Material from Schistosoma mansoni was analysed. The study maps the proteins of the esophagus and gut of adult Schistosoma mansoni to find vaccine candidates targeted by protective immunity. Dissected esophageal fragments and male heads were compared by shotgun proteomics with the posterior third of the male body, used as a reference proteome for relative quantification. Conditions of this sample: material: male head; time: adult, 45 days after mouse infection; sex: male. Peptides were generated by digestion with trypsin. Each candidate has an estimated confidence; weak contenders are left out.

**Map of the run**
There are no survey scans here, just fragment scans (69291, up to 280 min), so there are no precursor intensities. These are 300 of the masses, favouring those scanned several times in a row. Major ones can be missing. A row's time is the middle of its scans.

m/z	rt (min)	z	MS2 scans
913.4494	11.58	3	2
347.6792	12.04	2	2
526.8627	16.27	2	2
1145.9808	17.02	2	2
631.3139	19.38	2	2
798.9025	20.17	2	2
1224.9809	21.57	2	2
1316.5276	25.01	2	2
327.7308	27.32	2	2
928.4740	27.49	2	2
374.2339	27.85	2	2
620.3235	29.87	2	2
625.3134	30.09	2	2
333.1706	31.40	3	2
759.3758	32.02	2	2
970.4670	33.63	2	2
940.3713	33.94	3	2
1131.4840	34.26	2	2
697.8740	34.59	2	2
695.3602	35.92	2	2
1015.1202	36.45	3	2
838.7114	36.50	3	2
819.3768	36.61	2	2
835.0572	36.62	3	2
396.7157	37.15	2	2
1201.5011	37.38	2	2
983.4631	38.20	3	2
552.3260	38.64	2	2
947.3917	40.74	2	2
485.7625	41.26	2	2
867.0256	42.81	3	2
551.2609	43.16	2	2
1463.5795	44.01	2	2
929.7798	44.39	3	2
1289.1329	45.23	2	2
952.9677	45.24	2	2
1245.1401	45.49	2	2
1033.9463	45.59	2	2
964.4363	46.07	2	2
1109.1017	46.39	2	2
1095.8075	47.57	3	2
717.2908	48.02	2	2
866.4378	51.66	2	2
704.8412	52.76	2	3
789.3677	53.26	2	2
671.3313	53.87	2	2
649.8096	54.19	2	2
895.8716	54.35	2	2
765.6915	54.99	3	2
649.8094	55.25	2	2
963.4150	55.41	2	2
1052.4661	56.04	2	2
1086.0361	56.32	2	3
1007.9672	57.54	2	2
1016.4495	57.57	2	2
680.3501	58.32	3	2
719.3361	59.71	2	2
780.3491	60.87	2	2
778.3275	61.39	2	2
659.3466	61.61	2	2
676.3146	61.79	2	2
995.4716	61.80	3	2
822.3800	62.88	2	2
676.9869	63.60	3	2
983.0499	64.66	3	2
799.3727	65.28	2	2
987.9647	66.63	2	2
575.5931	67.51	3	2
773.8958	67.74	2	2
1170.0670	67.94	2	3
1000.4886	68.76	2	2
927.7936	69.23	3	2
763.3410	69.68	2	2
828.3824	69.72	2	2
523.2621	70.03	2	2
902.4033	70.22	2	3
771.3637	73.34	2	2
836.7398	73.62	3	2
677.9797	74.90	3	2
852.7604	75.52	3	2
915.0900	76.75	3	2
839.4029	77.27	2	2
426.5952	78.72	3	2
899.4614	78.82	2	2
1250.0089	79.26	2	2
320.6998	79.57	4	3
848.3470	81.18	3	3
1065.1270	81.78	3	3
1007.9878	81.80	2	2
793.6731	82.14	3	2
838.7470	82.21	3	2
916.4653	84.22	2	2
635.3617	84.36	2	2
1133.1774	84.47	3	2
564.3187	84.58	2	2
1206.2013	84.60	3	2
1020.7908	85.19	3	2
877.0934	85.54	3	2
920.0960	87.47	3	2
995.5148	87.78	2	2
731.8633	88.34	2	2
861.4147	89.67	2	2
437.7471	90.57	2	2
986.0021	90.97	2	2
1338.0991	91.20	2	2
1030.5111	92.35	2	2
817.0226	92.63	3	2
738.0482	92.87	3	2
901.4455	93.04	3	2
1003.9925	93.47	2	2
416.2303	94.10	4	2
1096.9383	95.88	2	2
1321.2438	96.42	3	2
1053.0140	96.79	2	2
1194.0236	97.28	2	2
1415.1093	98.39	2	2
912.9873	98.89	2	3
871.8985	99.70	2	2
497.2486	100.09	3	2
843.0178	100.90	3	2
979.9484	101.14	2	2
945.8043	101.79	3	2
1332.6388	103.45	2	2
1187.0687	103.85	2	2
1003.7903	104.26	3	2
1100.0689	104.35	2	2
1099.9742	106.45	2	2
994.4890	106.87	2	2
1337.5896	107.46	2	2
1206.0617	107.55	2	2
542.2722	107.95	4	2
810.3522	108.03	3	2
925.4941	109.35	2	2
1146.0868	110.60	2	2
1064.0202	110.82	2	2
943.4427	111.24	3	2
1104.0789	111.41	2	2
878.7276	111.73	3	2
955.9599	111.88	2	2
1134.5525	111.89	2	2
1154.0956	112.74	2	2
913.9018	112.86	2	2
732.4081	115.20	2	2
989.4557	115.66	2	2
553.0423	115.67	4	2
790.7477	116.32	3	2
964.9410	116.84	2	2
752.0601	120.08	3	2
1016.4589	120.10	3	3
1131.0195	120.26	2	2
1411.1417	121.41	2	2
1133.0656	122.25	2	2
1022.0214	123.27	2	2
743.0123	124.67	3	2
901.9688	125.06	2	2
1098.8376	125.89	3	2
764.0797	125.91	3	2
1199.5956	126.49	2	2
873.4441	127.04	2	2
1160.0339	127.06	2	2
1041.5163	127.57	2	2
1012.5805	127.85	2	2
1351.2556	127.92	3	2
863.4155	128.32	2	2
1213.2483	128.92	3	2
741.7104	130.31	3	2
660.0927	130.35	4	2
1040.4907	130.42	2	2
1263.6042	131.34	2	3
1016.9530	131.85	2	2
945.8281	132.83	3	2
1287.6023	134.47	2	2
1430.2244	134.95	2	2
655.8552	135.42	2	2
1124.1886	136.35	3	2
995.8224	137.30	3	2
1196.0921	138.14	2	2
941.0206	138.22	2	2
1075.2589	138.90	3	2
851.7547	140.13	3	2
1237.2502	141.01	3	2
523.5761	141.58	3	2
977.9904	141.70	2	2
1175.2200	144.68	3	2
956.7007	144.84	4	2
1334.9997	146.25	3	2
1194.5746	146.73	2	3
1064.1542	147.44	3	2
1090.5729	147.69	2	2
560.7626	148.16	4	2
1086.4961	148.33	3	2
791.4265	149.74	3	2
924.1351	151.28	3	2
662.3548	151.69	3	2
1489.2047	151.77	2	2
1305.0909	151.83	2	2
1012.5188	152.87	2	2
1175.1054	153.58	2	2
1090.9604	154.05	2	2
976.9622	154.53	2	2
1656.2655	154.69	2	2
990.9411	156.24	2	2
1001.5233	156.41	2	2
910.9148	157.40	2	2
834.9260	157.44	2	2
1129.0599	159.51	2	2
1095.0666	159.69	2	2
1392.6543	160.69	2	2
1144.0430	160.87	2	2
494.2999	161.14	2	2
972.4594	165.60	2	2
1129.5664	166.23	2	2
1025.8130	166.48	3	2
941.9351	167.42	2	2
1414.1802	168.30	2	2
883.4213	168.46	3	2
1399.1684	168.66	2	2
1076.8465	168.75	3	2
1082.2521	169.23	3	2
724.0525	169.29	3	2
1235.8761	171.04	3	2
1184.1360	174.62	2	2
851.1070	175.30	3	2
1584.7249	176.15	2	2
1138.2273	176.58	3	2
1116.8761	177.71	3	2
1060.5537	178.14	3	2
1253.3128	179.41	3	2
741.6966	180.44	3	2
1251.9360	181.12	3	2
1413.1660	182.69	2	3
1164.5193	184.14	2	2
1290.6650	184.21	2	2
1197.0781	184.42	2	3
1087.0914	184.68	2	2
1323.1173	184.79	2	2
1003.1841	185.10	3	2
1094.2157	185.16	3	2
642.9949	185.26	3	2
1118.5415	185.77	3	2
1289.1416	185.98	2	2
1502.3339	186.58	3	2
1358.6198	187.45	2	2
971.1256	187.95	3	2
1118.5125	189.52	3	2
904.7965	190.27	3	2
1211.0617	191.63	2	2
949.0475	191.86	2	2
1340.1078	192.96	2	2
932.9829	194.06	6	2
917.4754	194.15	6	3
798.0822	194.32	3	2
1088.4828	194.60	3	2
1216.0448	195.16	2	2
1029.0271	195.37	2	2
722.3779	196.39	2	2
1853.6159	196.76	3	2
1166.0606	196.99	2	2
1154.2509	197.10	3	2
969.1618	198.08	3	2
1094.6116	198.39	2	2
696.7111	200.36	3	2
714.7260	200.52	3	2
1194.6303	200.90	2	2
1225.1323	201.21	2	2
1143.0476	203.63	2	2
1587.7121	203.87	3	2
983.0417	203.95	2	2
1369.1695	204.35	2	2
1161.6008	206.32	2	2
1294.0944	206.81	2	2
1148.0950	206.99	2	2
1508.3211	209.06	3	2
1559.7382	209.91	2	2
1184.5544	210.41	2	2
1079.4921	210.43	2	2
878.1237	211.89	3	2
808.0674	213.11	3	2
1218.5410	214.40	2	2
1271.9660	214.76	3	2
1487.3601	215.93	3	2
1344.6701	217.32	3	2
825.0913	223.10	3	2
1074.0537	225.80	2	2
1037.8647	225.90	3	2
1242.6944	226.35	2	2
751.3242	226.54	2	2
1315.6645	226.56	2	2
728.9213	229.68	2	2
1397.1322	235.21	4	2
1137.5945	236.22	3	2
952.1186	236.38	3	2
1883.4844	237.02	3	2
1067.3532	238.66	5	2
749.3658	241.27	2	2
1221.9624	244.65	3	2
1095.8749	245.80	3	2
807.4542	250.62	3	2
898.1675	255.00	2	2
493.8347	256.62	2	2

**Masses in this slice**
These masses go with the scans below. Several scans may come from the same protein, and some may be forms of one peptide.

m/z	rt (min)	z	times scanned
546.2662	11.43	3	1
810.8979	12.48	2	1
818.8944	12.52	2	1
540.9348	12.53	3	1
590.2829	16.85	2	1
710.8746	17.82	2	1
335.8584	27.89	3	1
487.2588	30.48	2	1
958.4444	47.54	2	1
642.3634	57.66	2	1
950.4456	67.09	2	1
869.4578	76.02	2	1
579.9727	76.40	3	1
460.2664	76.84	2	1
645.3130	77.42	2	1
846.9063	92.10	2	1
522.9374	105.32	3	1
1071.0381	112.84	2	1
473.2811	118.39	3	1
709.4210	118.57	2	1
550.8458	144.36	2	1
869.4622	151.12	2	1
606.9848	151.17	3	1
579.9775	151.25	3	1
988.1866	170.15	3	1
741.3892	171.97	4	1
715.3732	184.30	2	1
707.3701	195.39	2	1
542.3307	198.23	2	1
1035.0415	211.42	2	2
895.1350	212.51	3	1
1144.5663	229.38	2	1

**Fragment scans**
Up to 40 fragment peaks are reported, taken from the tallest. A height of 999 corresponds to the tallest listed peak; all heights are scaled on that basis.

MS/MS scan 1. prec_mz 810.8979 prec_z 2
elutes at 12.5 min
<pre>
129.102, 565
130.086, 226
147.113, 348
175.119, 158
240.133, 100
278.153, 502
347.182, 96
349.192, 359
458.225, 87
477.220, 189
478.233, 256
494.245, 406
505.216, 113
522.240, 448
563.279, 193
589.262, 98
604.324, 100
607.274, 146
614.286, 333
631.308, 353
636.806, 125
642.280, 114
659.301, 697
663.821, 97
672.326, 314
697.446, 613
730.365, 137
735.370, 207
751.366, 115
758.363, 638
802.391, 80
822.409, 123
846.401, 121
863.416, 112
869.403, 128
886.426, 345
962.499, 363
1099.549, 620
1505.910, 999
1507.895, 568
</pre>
Marked peaks:
147.113 y1
278.153 y2
349.192 y3
478.233 y4
607.274 y5
735.370 y6
962.499 y8
1099.549 y9
522.240 b5
659.301 b6
758.363 b7
886.426 b8
636.806 b11++
672.326 b12++
130.086 y1-NH3
589.262 y5-H2O
846.401 y7-NH3
505.216 b5-NH3
642.280 b6-NH3
869.403 b8-NH3
563.279 b10-H2O++
129.102 a2
494.245 a5
631.308 a6
802.391 precursor-NH3++
458.225 internal KEEA
Candidate peptides:
1. VGNNHHVQKEEAMK (confidence 0.99)

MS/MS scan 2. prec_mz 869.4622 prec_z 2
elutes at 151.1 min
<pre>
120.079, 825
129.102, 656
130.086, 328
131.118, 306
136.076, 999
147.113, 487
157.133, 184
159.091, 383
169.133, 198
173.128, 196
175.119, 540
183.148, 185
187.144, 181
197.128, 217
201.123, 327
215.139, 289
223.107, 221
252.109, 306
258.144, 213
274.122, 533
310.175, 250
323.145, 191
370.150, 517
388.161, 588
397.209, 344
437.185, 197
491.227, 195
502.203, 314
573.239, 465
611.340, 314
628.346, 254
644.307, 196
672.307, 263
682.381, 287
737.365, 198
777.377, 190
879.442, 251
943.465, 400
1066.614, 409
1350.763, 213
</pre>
Marked peaks:
147.113 y1
310.175 y2
397.209 y3
611.340 y5
682.381 y6
1066.614 y10
1350.763 y13
388.161 b3
502.203 b4
573.239 b5
672.307 b6
943.465 b9
129.102 y1-H2O
130.086 y1-NH3
370.150 b3-H2O
223.107 a2
173.128 internal LS-CO
187.144 internal TL-CO
197.128 internal TL-H2O
201.123 internal LS
215.139 internal TL
252.109 internal HN
258.144 internal AVS
323.145 internal HNA
136.076 immonium Y
Candidate peptides:
1. SYHNAVSALLATLSYK (confidence 0.99)

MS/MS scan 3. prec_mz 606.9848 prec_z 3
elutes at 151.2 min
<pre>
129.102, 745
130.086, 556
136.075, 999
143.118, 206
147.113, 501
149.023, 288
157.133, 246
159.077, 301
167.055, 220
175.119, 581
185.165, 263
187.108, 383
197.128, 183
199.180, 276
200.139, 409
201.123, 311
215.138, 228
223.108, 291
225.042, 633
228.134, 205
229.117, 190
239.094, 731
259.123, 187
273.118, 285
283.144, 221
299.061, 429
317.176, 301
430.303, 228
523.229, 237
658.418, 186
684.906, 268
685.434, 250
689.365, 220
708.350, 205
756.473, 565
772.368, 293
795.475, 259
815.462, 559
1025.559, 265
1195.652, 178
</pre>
Marked peaks:
147.113 y1
430.303 y4
658.418 y6
795.475 y7
1025.559 y9
1195.652 y11
159.077 b2
273.118 b3
129.102 y1-H2O
130.086 y1-NH3
Candidate peptides:
1. TGNFGFGLTEHIDLGLK (confidence 0.99)

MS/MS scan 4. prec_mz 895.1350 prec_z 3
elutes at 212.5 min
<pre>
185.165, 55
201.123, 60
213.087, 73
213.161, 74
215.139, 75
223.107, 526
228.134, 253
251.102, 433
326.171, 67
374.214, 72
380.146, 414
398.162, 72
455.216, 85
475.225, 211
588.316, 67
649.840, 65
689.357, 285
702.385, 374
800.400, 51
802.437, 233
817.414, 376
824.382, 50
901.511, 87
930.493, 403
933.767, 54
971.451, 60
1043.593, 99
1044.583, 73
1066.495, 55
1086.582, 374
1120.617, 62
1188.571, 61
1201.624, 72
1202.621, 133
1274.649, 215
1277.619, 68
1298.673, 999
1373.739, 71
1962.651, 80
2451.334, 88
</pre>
Marked peaks:
374.214 y3
702.385 y6
817.414 y7
930.493 y8
1043.593 y9
1274.649 y11
228.134 b2
1066.495 b10-H2O
326.171 internal PEV
Candidate peptides:
1. LNLSDPEVESLLVAC[+57.0215]ILDNTIQAR (confidence 0.90)

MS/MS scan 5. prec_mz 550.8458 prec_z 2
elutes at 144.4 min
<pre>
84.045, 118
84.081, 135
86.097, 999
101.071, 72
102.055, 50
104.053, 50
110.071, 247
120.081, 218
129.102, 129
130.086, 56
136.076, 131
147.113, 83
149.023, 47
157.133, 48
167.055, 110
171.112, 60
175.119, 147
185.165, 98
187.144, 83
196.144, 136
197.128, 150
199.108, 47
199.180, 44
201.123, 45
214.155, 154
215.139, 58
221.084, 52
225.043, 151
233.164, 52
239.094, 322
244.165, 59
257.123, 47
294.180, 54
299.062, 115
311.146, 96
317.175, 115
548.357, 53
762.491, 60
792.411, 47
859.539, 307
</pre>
Marked peaks:
175.119 y1
548.357 y4
762.491 y6
859.539 y7
101.071 a1
214.155 a2
84.045 immonium Q-NH3
86.097 immonium L/I
120.081 immonium F
Candidate peptides:
1. QLPTLILFR (confidence 0.98)

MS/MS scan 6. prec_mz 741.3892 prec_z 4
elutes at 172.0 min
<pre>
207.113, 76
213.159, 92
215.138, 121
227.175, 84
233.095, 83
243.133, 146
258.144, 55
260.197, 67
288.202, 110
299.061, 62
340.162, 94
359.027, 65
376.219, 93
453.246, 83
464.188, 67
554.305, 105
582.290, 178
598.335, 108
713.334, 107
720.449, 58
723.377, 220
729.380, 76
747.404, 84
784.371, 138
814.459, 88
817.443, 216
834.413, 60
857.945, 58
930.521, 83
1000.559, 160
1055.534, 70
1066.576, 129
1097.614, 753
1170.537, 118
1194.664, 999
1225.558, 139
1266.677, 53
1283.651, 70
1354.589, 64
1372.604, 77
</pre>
Marked peaks:
288.202 y2
554.305 y4
814.459 y6
1000.559 y8
1097.614 y9
1194.664 y10
227.175 b2
1372.604 b12
1225.558 b11-H2O
1354.589 b12-H2O
784.371 b14-NH3++
213.159 internal VL
215.138 internal EI-CO
243.133 internal EI
Candidate peptides:
1. LLSEAHFDDNTEVLIAPPSVFLHEIR (confidence 0.90)

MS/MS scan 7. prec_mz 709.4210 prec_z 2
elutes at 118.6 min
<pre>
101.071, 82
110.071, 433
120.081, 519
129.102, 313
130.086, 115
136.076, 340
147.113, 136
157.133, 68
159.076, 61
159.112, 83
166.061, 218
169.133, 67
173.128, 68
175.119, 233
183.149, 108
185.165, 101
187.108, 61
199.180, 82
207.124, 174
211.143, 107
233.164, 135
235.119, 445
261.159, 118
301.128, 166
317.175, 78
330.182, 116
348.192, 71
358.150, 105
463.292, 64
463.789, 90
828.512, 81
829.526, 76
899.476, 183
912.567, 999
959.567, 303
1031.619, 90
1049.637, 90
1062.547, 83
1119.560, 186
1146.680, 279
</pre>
Marked peaks:
175.119 y1
912.567 y8
1049.637 y9
1146.680 y10
159.076 b2
110.071 immonium H
Candidate peptides:
1. SAIPHPLIMGIIR (confidence 0.90)
Looks chimeric with: YHGYPYGLFFR, charge 2, m/z 710.35; its peaks: b2 301.128, b3 358.150, y7 899.476, y8 1062.547, y9 1119.560

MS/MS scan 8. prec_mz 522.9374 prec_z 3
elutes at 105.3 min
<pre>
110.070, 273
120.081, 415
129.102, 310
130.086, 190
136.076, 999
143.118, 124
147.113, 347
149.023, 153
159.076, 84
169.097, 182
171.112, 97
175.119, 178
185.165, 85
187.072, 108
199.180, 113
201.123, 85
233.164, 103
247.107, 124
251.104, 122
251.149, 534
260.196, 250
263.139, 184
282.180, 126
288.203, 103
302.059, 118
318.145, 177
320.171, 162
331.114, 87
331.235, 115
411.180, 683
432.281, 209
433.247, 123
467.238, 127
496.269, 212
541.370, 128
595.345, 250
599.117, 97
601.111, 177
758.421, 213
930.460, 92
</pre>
Marked peaks:
147.113 y1
260.196 y2
331.235 y3
432.281 y4
595.345 y5
758.421 y6
930.460 y8
251.149 b2
411.180 b3
129.102 y1-H2O
130.086 y1-NH3
143.118 internal LG-CO
171.112 internal LG
110.070 immonium H
136.076 immonium Y
Candidate peptides:
1. LHC[+57.0215]LLGDYYTAIK (confidence 0.99)

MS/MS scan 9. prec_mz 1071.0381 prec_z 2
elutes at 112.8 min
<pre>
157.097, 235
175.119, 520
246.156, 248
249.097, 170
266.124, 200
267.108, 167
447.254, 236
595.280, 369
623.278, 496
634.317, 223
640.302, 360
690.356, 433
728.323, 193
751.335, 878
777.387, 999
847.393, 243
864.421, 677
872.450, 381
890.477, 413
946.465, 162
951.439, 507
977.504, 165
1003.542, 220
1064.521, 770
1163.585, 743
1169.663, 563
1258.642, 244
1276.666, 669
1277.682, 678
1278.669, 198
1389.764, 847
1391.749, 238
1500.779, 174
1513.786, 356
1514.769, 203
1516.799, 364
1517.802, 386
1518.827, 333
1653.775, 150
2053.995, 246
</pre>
Marked peaks:
175.119 y1
246.156 y2
634.317 y6
951.439 y9
1064.521 y10
1163.585 y11
1389.764 y13
1517.802 y14
623.278 b5
751.335 b6
864.421 b7
977.504 b8
1500.779 y14-NH3
847.393 b7-NH3
595.280 a5
249.097 internal EH-H2O
266.124 internal HQ
267.108 internal EH
Candidate peptides:
1. IDQEHQILVLSTEATSEAR as its M+1 isotope (confidence 0.90)

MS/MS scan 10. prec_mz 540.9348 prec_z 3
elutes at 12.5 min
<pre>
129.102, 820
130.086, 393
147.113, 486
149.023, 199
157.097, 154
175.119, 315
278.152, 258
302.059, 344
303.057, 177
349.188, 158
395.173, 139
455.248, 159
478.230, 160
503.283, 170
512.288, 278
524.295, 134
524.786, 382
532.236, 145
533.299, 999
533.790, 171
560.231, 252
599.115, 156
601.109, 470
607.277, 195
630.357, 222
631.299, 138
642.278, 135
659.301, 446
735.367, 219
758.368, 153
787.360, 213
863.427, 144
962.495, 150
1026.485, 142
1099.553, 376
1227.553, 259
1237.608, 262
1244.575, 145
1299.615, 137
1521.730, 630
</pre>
The same neutral mass as scan 1, at another charge and at about the same time. Shared peaks include scan 1's y1, y2, y3, y4, y5, y6, y8 and y9.
Marked peaks:
147.113 y1
278.152 y2
349.188 y3
478.230 y4
607.277 y5
735.367 y6
863.427 y7
962.495 y8
1099.553 y9
1521.730 y13
157.097 b2
659.301 b6
758.368 b7
130.086 y1-NH3
642.278 b6-NH3
129.102 a2
Candidate peptides:
1. VGNNHHVQKEEAMK (confidence 0.99)

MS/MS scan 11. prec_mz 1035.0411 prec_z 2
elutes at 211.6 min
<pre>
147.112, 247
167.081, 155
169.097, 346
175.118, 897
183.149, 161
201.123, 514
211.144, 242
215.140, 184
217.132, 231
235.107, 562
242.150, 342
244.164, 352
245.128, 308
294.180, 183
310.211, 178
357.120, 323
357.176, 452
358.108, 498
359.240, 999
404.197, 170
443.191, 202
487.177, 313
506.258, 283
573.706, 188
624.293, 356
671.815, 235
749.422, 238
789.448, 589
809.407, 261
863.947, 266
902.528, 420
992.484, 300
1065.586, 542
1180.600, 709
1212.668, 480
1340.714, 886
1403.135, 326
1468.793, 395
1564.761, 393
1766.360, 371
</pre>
Marked peaks:
175.118 y1
359.240 y3
789.448 y7
902.528 y8
1065.586 y9
1212.668 y10
1340.714 y11
1468.793 y12
357.120 b3-H2O
358.108 b3-NH3
Candidate peptides:
1. QMDLLQQFYITTLDALR (confidence 0.99)

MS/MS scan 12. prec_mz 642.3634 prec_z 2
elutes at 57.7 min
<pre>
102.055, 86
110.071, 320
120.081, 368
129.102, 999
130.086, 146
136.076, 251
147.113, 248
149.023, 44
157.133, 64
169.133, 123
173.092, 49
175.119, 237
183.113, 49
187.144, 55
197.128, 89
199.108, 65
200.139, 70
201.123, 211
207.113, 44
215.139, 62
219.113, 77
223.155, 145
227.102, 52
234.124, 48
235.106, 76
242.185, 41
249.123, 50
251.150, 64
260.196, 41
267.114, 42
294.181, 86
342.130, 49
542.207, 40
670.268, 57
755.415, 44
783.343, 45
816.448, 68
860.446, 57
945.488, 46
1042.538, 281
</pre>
Marked peaks:
147.113 y1
260.196 y2
816.448 y7
945.488 y8
1042.538 y9
242.185 b2
129.102 y1-H2O
130.086 y1-NH3
102.055 immonium E
Candidate peptides:
1. LKPEDEAQLLK (confidence 0.99)

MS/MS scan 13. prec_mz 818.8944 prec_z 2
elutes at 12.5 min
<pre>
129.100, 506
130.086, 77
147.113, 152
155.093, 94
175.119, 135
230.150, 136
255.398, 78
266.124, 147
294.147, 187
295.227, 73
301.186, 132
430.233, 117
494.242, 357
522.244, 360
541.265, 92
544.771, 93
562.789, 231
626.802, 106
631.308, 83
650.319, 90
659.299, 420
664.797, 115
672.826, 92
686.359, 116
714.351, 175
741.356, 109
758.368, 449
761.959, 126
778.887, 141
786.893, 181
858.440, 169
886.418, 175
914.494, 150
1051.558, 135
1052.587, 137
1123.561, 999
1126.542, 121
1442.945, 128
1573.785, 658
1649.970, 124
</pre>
Compared with scan 10, this peptide measures about 15.99 Da heavier. Recurring here: scan 10's b6, b7 and y1. Shifted by that mass: scan 10's y2 to 294.147.
Marked peaks:
147.113 y1
294.147 y2
626.802 y10++
522.244 b5
659.299 b6
758.368 b7
886.418 b8
130.086 y1-NH3
230.150 y2-CH4SO
301.186 y3-CH4SO
914.494 y8-CH4SO
741.356 b7-NH3
1126.542 b10-NH3
129.100 a2
494.242 a5
631.308 a6
786.893 precursor-CH4SO++
Candidate peptides:
1. VGNNHHVQKEEAM[+15.9949]K (confidence 0.99)

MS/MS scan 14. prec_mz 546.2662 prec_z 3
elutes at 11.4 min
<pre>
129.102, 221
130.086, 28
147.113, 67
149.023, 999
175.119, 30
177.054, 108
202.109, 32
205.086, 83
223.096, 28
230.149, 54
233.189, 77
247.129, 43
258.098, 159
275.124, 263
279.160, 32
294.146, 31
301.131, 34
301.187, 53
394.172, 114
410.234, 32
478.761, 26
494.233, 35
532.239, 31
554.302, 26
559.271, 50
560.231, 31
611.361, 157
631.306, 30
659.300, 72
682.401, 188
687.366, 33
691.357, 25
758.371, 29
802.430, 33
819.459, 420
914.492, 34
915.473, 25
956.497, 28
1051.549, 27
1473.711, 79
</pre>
The same neutral mass as scan 13, at another charge. The peaks in common include that scan's b6, b7, y1 and y2.
Marked peaks:
147.113 y1
294.146 y2
494.233 y4
659.300 b6
758.371 b7
130.086 y1-NH3
230.149 y2-CH4SO
301.187 y3-CH4SO
559.271 y5-CH4SO
687.366 y6-CH4SO
914.492 y8-CH4SO
1051.549 y9-CH4SO
1473.711 y13-CH4SO
129.102 a2
631.306 a6
Candidate peptides:
1. VGNNHHVQKEEAM[+15.9949]K (confidence 0.90)

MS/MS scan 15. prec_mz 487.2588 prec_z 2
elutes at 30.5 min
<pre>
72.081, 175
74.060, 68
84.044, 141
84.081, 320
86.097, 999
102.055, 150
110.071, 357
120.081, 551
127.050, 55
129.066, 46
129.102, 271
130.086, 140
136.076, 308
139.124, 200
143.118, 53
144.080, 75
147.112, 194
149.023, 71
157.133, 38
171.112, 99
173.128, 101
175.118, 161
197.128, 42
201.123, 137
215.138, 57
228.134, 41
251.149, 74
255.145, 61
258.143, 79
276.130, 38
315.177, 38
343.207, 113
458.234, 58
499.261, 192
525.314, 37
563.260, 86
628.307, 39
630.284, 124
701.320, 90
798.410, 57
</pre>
Marked peaks:
147.112 y1
525.314 y4
129.102 y1-H2O
130.086 y1-NH3
258.143 y2-NH3
84.044 immonium Q-NH3
84.081 immonium K-NH3
86.097 immonium L/I
110.071 immonium H
136.076 immonium Y
Candidate peptides:
1. GDYIHLQK (confidence 0.90)

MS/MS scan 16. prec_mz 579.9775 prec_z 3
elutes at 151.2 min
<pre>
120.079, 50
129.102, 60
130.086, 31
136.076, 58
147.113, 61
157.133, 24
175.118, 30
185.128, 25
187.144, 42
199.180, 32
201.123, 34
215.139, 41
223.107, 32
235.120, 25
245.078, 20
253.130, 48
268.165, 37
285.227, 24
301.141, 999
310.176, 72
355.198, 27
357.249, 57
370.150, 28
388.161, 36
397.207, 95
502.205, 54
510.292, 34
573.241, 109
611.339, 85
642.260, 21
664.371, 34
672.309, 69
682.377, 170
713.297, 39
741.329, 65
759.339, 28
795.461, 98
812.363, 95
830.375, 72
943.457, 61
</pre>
The same neutral mass as scan 2, in a different charge state and at about the same time. Recurring here: scan 2's b5, b6, b9, y1, y2, y3, y5 and y6.
Marked peaks:
147.113 y1
310.176 y2
397.207 y3
510.292 y4
611.339 y5
682.377 y6
795.461 y7
388.161 b3
502.205 b4
573.241 b5
672.309 b6
759.339 b7
830.375 b8
943.457 b9
129.102 y1-H2O
130.086 y1-NH3
664.371 y6-H2O
370.150 b3-H2O
741.329 b7-H2O
812.363 b8-H2O
223.107 a2
157.133 internal AL-CO
185.128 internal AL
187.144 internal TL-CO
201.123 internal LS
215.139 internal TL
136.076 immonium Y
Candidate peptides:
1. SYHNAVSALLATLSYK (confidence 0.99)

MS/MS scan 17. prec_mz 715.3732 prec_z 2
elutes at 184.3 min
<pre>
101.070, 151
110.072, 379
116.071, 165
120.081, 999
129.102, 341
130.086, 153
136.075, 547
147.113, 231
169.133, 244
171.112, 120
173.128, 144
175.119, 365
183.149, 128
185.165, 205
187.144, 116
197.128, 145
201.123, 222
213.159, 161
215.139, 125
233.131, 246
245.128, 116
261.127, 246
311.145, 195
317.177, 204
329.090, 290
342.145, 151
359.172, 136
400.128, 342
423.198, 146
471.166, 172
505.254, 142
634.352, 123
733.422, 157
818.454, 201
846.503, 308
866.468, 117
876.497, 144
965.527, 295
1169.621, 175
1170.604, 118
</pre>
Marked peaks:
175.119 y1
505.254 y4
818.454 y7
965.527 y8
1169.621 y10
261.127 b2
197.128 b2-CH4SO
233.131 a2
120.081 immonium F
Candidate peptides:
1. M[+15.9949]LGFFSLIGLC[+57.0215]R (confidence 0.90)

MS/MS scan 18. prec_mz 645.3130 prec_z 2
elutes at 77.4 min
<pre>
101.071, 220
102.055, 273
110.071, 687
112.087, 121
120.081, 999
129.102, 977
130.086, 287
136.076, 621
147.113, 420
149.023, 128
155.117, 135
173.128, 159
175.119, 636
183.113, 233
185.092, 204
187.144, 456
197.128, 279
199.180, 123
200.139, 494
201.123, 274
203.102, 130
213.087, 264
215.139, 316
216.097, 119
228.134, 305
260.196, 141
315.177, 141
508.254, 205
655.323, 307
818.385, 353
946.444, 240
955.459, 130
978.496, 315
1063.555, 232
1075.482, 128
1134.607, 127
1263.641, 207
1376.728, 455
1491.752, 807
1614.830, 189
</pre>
Marked peaks:
175.119 y1
508.254 y4
655.323 y5
818.385 y6
946.444 y7
1075.482 y8
215.139 b2
197.128 b2-H2O
187.144 a2
101.071 immonium Q
102.055 immonium E
112.087 immonium R-NH3
120.081 immonium F
136.076 immonium Y
Candidate peptides:
1. LTEQYFMTTR (confidence 0.99)

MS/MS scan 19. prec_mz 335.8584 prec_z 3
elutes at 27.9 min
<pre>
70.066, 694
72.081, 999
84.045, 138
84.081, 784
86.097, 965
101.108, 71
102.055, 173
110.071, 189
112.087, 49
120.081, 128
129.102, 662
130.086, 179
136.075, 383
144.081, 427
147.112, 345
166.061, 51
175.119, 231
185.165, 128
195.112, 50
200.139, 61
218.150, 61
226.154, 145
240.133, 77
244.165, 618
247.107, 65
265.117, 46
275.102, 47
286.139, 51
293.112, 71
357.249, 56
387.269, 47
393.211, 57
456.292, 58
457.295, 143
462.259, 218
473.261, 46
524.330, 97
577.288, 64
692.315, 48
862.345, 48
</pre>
Marked peaks:
147.112 y1
244.165 y2
357.249 y3
129.102 y1-H2O
130.086 y1-NH3
226.154 y2-H2O
265.117 internal EY-CO
275.102 internal EY-H2O
293.112 internal EY
70.066 immonium P
72.081 immonium V
84.045 immonium E-H2O
84.081 immonium K-NH3
86.097 immonium L/I
101.108 immonium K
102.055 immonium E
136.075 immonium Y
Candidate peptides:
1. VKEYELPK (confidence 0.90)

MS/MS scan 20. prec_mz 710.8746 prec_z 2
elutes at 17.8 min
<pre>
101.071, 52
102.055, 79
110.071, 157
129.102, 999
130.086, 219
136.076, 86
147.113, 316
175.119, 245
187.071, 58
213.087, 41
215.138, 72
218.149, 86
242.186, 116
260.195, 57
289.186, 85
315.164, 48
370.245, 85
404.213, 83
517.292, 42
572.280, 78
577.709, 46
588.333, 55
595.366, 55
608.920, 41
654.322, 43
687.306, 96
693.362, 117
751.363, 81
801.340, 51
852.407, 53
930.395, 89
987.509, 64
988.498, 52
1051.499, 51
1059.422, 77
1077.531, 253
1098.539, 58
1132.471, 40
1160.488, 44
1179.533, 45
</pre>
Marked peaks:
147.113 y1
218.149 y2
289.186 y3
404.213 y4
517.292 y5
588.333 y6
1051.499 y10
242.186 b2
370.245 b3
129.102 y1-H2O
130.086 y1-NH3
987.509 y10-CH4SO
101.071 immonium Q
Candidate peptides:
1. LKQTM[+15.9949]SQAIDAAK (confidence 0.99)

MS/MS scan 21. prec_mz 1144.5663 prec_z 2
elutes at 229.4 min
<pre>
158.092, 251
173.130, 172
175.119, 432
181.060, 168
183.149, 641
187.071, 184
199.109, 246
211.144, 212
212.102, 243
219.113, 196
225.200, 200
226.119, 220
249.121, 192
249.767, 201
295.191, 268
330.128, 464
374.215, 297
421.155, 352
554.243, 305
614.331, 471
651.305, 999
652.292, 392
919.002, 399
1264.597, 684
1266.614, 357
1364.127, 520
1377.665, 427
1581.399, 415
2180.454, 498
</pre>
Marked peaks:
175.119 y1
614.331 y4
1264.597 y9
1377.665 y10
554.243 b5
651.305 b6
158.092 y1-NH3
330.128 internal VDD
Candidate peptides:
1. [-17.0265]-QIVDDPLFLMLYNELYYR (confidence 0.90)

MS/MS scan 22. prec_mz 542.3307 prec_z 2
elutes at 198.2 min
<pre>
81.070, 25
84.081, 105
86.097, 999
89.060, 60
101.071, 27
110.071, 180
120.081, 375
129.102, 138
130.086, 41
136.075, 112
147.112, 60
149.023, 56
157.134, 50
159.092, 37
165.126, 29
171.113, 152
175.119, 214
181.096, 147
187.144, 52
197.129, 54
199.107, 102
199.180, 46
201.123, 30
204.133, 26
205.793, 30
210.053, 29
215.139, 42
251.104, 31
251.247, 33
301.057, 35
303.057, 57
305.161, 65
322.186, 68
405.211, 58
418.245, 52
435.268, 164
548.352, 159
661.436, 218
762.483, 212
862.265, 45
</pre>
Marked peaks:
175.119 y1
322.186 y2
435.268 y3
548.352 y4
661.436 y5
762.483 b7
305.161 y2-NH3
418.245 y3-NH3
405.211 b4-H2O
197.129 a2
171.113 internal PT-CO
181.096 internal PT-H2O
187.144 internal TL-CO
199.107 internal PT
215.139 internal TL
86.097 immonium L/I
101.071 immonium Q
120.081 immonium F
Candidate peptides:
1. [-17.0265]-QLPTLILFR (confidence 0.99)

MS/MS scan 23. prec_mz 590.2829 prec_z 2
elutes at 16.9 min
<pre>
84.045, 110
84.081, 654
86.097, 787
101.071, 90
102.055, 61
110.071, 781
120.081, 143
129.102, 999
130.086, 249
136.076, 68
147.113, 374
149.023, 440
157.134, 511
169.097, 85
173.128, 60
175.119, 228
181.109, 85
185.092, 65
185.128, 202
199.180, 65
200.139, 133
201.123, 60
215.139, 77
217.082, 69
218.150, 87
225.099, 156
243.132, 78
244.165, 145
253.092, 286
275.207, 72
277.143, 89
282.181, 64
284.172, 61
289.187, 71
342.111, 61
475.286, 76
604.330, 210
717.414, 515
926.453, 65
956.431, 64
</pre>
Marked peaks:
147.113 y1
218.150 y2
289.187 y3
129.102 y1-H2O
130.086 y1-NH3
200.139 y2-H2O
201.123 y2-NH3
101.071 a1
84.045 immonium Q-NH3
84.081 immonium K-NH3
86.097 immonium L/I
Candidate peptides:
1. QTM[+15.9949]SQAIDAAK (confidence 0.35)

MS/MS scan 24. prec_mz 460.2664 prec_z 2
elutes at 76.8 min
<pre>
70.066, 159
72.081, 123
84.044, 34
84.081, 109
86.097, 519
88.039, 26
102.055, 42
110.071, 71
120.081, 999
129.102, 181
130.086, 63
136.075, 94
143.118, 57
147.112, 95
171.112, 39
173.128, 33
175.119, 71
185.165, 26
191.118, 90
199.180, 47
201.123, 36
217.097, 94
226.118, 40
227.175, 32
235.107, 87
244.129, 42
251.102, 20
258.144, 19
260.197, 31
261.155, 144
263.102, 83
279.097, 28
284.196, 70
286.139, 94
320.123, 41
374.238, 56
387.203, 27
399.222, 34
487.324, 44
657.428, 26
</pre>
Marked peaks:
147.112 y1
261.155 y2
374.238 y3
487.324 y4
657.428 y6
263.102 b2
320.123 b3
129.102 y1-H2O
130.086 y1-NH3
244.129 y2-NH3
235.107 a2
143.118 internal GI-CO
171.112 internal GI
199.180 internal IL-CO
227.175 internal IL
284.196 internal GIL
286.139 internal DGI
399.222 internal DGIL
84.081 immonium K-NH3
86.097 immonium L/I
88.039 immonium D
120.081 immonium F
Candidate peptides:
1. FDGILLNK (confidence 0.99)

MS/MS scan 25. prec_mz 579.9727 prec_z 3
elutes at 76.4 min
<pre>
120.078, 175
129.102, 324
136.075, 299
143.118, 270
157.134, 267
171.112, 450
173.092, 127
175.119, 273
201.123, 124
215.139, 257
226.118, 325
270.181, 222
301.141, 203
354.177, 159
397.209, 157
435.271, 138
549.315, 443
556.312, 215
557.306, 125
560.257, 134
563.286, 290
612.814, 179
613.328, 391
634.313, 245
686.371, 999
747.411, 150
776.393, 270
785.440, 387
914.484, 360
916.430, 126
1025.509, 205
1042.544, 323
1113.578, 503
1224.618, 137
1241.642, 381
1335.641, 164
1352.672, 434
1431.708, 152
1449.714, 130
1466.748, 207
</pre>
Marked peaks:
175.119 y1
435.271 y3
549.315 y4
686.371 y5
785.440 y6
914.484 y7
1042.544 y8
1113.578 y9
1241.642 y10
1466.748 y12
171.112 b2
1025.509 y8-NH3
1224.618 y10-NH3
612.814 y10-NH3++
1352.672 y11-NH3
1449.714 y12-NH3
143.118 a2
173.092 internal AT
226.118 internal PQ
354.177 internal PQQ
Candidate peptides:
1. VATPQQAQEVHNFLR (confidence 0.99)

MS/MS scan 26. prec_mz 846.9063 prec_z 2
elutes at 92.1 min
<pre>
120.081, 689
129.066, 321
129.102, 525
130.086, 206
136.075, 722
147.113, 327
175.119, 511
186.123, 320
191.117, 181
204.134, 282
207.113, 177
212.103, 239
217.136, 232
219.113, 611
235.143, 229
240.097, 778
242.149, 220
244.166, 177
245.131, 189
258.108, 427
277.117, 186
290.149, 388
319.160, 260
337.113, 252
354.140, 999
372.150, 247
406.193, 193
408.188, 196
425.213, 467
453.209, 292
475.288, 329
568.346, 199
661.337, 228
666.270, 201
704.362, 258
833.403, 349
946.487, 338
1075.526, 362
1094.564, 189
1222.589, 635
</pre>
Marked peaks:
147.113 y1
475.288 y4
704.362 y6
833.403 y7
946.487 y8
1075.526 y9
1222.589 y10
661.337 y11++
258.108 b2
372.150 b3
129.102 y1-H2O
130.086 y1-NH3
240.097 b2-H2O
354.140 b3-H2O
453.209 b4-H2O
277.117 internal FE
120.081 immonium F
Candidate peptides:
1. EQNVFEIENDTQVK (confidence 0.99)

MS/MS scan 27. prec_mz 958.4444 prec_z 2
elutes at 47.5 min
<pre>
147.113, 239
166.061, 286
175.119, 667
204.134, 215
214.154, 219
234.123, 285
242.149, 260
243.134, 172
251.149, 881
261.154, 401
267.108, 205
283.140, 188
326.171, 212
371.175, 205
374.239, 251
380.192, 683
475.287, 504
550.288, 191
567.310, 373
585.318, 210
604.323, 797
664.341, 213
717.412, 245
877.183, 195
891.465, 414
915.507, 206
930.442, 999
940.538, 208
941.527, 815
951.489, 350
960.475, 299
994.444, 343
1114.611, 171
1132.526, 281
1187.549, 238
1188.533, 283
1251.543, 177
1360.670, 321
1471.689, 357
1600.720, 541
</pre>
Marked peaks:
175.119 y1
994.444 y8
1251.543 y10
251.149 b2
380.192 b3
664.341 b6
604.323 y5-CH4SO
930.442 y8-CH4SO
1187.549 y10-CH4SO
1471.689 y13-CH4SO
Candidate peptides:
1. IHEANVQEPNDM[+15.9949]AQFR as its M+1 isotope (confidence 0.85)

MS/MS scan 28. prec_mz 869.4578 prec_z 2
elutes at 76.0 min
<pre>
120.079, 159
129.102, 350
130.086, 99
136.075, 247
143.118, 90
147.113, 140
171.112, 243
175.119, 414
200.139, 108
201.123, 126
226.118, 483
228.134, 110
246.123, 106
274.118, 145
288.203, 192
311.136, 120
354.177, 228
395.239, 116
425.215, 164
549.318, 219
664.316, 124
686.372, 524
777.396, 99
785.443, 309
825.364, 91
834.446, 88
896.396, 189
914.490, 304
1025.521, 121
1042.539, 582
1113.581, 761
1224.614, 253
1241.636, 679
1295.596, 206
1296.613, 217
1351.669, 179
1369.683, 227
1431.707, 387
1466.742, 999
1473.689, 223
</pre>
Same neutral mass as scan 25, in a different charge state and at about the same time. Recurring here: that scan's y4, y5, y6, y7, y8, y9, y10 and y12.
Marked peaks:
175.119 y1
288.203 y2
549.318 y4
686.372 y5
785.443 y6
914.490 y7
1042.539 y8
1113.581 y9
1241.636 y10
1369.683 y11
1466.742 y12
171.112 b2
1025.521 y8-NH3
1224.614 y10-NH3
1351.669 y11-H2O
143.118 a2
226.118 internal PQ
354.177 internal PQQ
425.215 internal PQQA
120.079 immonium F
Candidate peptides:
1. VATPQQAQEVHNFLR (confidence 0.99)

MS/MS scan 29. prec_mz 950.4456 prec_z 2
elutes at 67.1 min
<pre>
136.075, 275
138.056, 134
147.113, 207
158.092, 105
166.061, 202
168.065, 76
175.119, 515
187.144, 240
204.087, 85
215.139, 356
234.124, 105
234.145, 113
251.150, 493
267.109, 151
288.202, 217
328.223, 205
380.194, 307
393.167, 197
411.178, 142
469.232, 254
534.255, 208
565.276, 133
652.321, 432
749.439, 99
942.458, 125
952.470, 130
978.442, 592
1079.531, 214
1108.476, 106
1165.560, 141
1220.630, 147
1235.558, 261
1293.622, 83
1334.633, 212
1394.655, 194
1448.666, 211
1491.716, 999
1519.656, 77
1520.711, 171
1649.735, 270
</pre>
Marked peaks:
175.119 y1
652.321 y5
978.442 y8
1235.558 y10
1334.633 y11
1448.666 y12
251.150 b2
380.194 b3
565.276 b5
158.092 y1-NH3
Candidate peptides:
1. IHEANVQEPNDMAQFR as its M+1 isotope (confidence 0.99)

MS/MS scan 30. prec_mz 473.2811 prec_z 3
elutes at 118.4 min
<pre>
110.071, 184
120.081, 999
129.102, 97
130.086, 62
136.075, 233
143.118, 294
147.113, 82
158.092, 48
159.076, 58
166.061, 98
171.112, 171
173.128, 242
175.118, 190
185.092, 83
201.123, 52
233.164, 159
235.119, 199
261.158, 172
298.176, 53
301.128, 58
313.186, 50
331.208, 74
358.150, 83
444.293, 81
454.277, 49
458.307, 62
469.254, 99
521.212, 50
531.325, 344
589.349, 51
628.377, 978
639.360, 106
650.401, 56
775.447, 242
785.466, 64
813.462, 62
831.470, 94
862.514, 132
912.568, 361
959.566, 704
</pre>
The same neutral mass as scan 7, at another charge and at about the same time. The peaks in common include that scan's b2, y1 and y8.
Marked peaks:
175.118 y1
458.307 y4
589.349 y5
912.568 y8
159.076 b2
158.092 y1-NH3
110.071 immonium H
Candidate peptides:
1. SAIPHPLIMGIIR (confidence 0.90)

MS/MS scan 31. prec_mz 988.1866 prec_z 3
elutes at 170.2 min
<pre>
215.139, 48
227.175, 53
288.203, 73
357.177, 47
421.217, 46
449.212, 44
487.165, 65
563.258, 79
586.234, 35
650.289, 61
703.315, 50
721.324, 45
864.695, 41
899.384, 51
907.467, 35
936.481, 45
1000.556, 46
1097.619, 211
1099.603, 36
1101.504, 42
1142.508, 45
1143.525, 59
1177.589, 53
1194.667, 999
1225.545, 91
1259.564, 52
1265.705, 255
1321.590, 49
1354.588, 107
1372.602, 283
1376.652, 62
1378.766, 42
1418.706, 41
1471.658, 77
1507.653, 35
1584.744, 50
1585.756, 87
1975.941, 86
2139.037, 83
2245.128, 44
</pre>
Same neutral mass as scan 6, in a different charge state, but 2 min earlier. Shared peaks include scan 6's b2, b12, y2, y8, y9 and y10.
Marked peaks:
288.203 y2
1000.556 y8
1097.619 y9
1194.667 y10
1265.705 y11
1378.766 y12
227.175 b2
1142.508 b10
1372.602 b12
1471.658 b13
1584.744 b14
1225.545 b11-H2O
1354.588 b12-H2O
1585.756 b14 M+1
Candidate peptides:
1. LLSEAHFDDNTEVLIAPPSVFLHEIR (confidence 0.90)

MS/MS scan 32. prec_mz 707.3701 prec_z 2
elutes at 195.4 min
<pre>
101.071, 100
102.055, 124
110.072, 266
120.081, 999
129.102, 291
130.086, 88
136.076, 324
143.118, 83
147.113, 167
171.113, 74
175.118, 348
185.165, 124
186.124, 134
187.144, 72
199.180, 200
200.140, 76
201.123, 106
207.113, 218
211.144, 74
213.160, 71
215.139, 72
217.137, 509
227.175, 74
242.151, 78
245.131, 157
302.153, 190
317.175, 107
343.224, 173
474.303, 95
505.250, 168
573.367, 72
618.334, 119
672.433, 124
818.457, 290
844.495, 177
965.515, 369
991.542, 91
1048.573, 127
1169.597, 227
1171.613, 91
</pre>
Against scan 17, the neutral mass is about 16.01 Da lighter. The peaks in common include that scan's y1, y4, y7, y8 and y10.
Marked peaks:
175.118 y1
505.250 y4
618.334 y5
818.457 y7
965.515 y8
1169.597 y10
245.131 b2
302.153 b3
217.137 a2
143.118 internal LG-CO
171.113 internal LG
199.180 internal LI-CO
201.123 internal SL
227.175 internal LI
120.081 immonium F
Candidate peptides:
1. MLGFFSLIGLC[+57.0215]R (confidence 0.99)

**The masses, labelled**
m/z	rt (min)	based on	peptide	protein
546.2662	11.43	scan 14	VGNNHHVQKEEAM[+15.9949]K	Large ribosomal subunit protein uL5 (G4VMJ5)
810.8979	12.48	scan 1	VGNNHHVQKEEAMK	Large ribosomal subunit protein uL5 (G4VMJ5)
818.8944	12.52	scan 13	VGNNHHVQKEEAM[+15.9949]K	Large ribosomal subunit protein uL5 (G4VMJ5)
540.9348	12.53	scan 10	VGNNHHVQKEEAMK	Large ribosomal subunit protein uL5 (G4VMJ5)
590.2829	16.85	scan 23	QTM[+15.9949]SQAIDAAK (only a guess)	Eukaryotic translation initiation factor 3 subunit L (A0A5K4FC02), if the peptide is right
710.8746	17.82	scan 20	LKQTM[+15.9949]SQAIDAAK	Eukaryotic translation initiation factor 3 subunit L (A0A5K4FC02)
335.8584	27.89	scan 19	VKEYELPK	Large ribosomal subunit protein uL5 (G4VMJ5)
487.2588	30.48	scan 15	GDYIHLQK	COP9 signalosome complex subunit 2 (G4V8G0)
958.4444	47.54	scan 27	IHEANVQEPNDM[+15.9949]AQFR as its M+1 isotope	Eukaryotic translation initiation factor 3 subunit L (A0A5K4FC02)
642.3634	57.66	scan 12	LKPEDEAQLLK	Eukaryotic translation initiation factor 3 subunit L (A0A5K4FC02)
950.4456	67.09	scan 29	IHEANVQEPNDMAQFR as its M+1 isotope	Eukaryotic translation initiation factor 3 subunit L (A0A5K4FC02)
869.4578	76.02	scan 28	VATPQQAQEVHNFLR	TPI
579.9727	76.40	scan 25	VATPQQAQEVHNFLR	TPI
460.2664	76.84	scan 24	FDGILLNK	Large ribosomal subunit protein uL5 (G4VMJ5)
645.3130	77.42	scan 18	LTEQYFMTTR	Eukaryotic translation initiation factor 3 subunit L (A0A5K4FC02)
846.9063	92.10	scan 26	EQNVFEIENDTQVK	Eukaryotic translation initiation factor 3 subunit L (A0A5K4FC02)
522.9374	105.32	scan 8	LHC[+57.0215]LLGDYYTAIK	Eukaryotic translation initiation factor 3 subunit L (A0A5K4FC02)
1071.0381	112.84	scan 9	IDQEHQILVLSTEATSEAR as its M+1 isotope	COP9 signalosome complex subunit 2 (G4V8G0)
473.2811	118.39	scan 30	SAIPHPLIMGIIR	COP9 signalosome complex subunit 2 (G4V8G0)
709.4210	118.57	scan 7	SAIPHPLIMGIIR	COP9 signalosome complex subunit 2 (G4V8G0)
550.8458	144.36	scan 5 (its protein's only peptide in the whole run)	QLPTLILFR	Protein disulfide-isomerase (G4VCI6) (rests on one peptide)
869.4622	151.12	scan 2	SYHNAVSALLATLSYK	Eukaryotic translation initiation factor 3 subunit L (A0A5K4FC02)
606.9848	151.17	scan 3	TGNFGFGLTEHIDLGLK	Large ribosomal subunit protein uL5 (G4VMJ5)
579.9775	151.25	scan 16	SYHNAVSALLATLSYK	Eukaryotic translation initiation factor 3 subunit L (A0A5K4FC02)
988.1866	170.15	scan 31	LLSEAHFDDNTEVLIAPPSVFLHEIR	TPI
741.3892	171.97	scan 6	LLSEAHFDDNTEVLIAPPSVFLHEIR	TPI
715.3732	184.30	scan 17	M[+15.9949]LGFFSLIGLC[+57.0215]R	Eukaryotic translation initiation factor 3 subunit L (A0A5K4FC02)
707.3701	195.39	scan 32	MLGFFSLIGLC[+57.0215]R	Eukaryotic translation initiation factor 3 subunit L (A0A5K4FC02)
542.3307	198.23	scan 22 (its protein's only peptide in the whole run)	[-17.0265]-QLPTLILFR	Protein disulfide-isomerase (G4VCI6) (rests on one peptide)
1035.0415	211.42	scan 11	QMDLLQQFYITTLDALR	COP9 signalosome complex subunit 2 (G4V8G0)
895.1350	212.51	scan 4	LNLSDPEVESLLVAC[+57.0215]ILDNTIQAR	COP9 signalosome complex subunit 2 (G4V8G0)
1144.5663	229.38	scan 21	[-17.0265]-QIVDDPLFLMLYNELYYR	Eukaryotic translation initiation factor 3 subunit L (A0A5K4FC02)

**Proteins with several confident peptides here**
- Scans 1, 3, 10, 13, 14, 19 and 24: 4 peptides of Large ribosomal subunit protein uL5 (G4VMJ5). These scans cover residues 92-99, 105-121, 154-167 and 173-180 of its 180 residues.
- Scans 2, 8, 12, 16, 17, 18, 20, 21, 26, 27, 29 and 32: 9 peptides of Eukaryotic translation initiation factor 3 subunit L (A0A5K4FC02). These scans cover residues 29-42, 46-55, 64-81, 149-159, 210-234, 270-285, 443-455 and 523-538 of its 539 residues. Scan 23 may belong here too.
- Scans 4, 7, 9, 11, 15 and 30: 5 peptides of COP9 signalosome complex subunit 2 (G4V8G0). These scans cover residues 123-139, 162-169, 225-237 and 377-419 of its 445 residues.
- Scans 6, 25, 28 and 31: 2 peptides of Triosephosphate isomerase (TPI, P48501). These scans cover residues 28-53 and 179-193 of its 253 residues.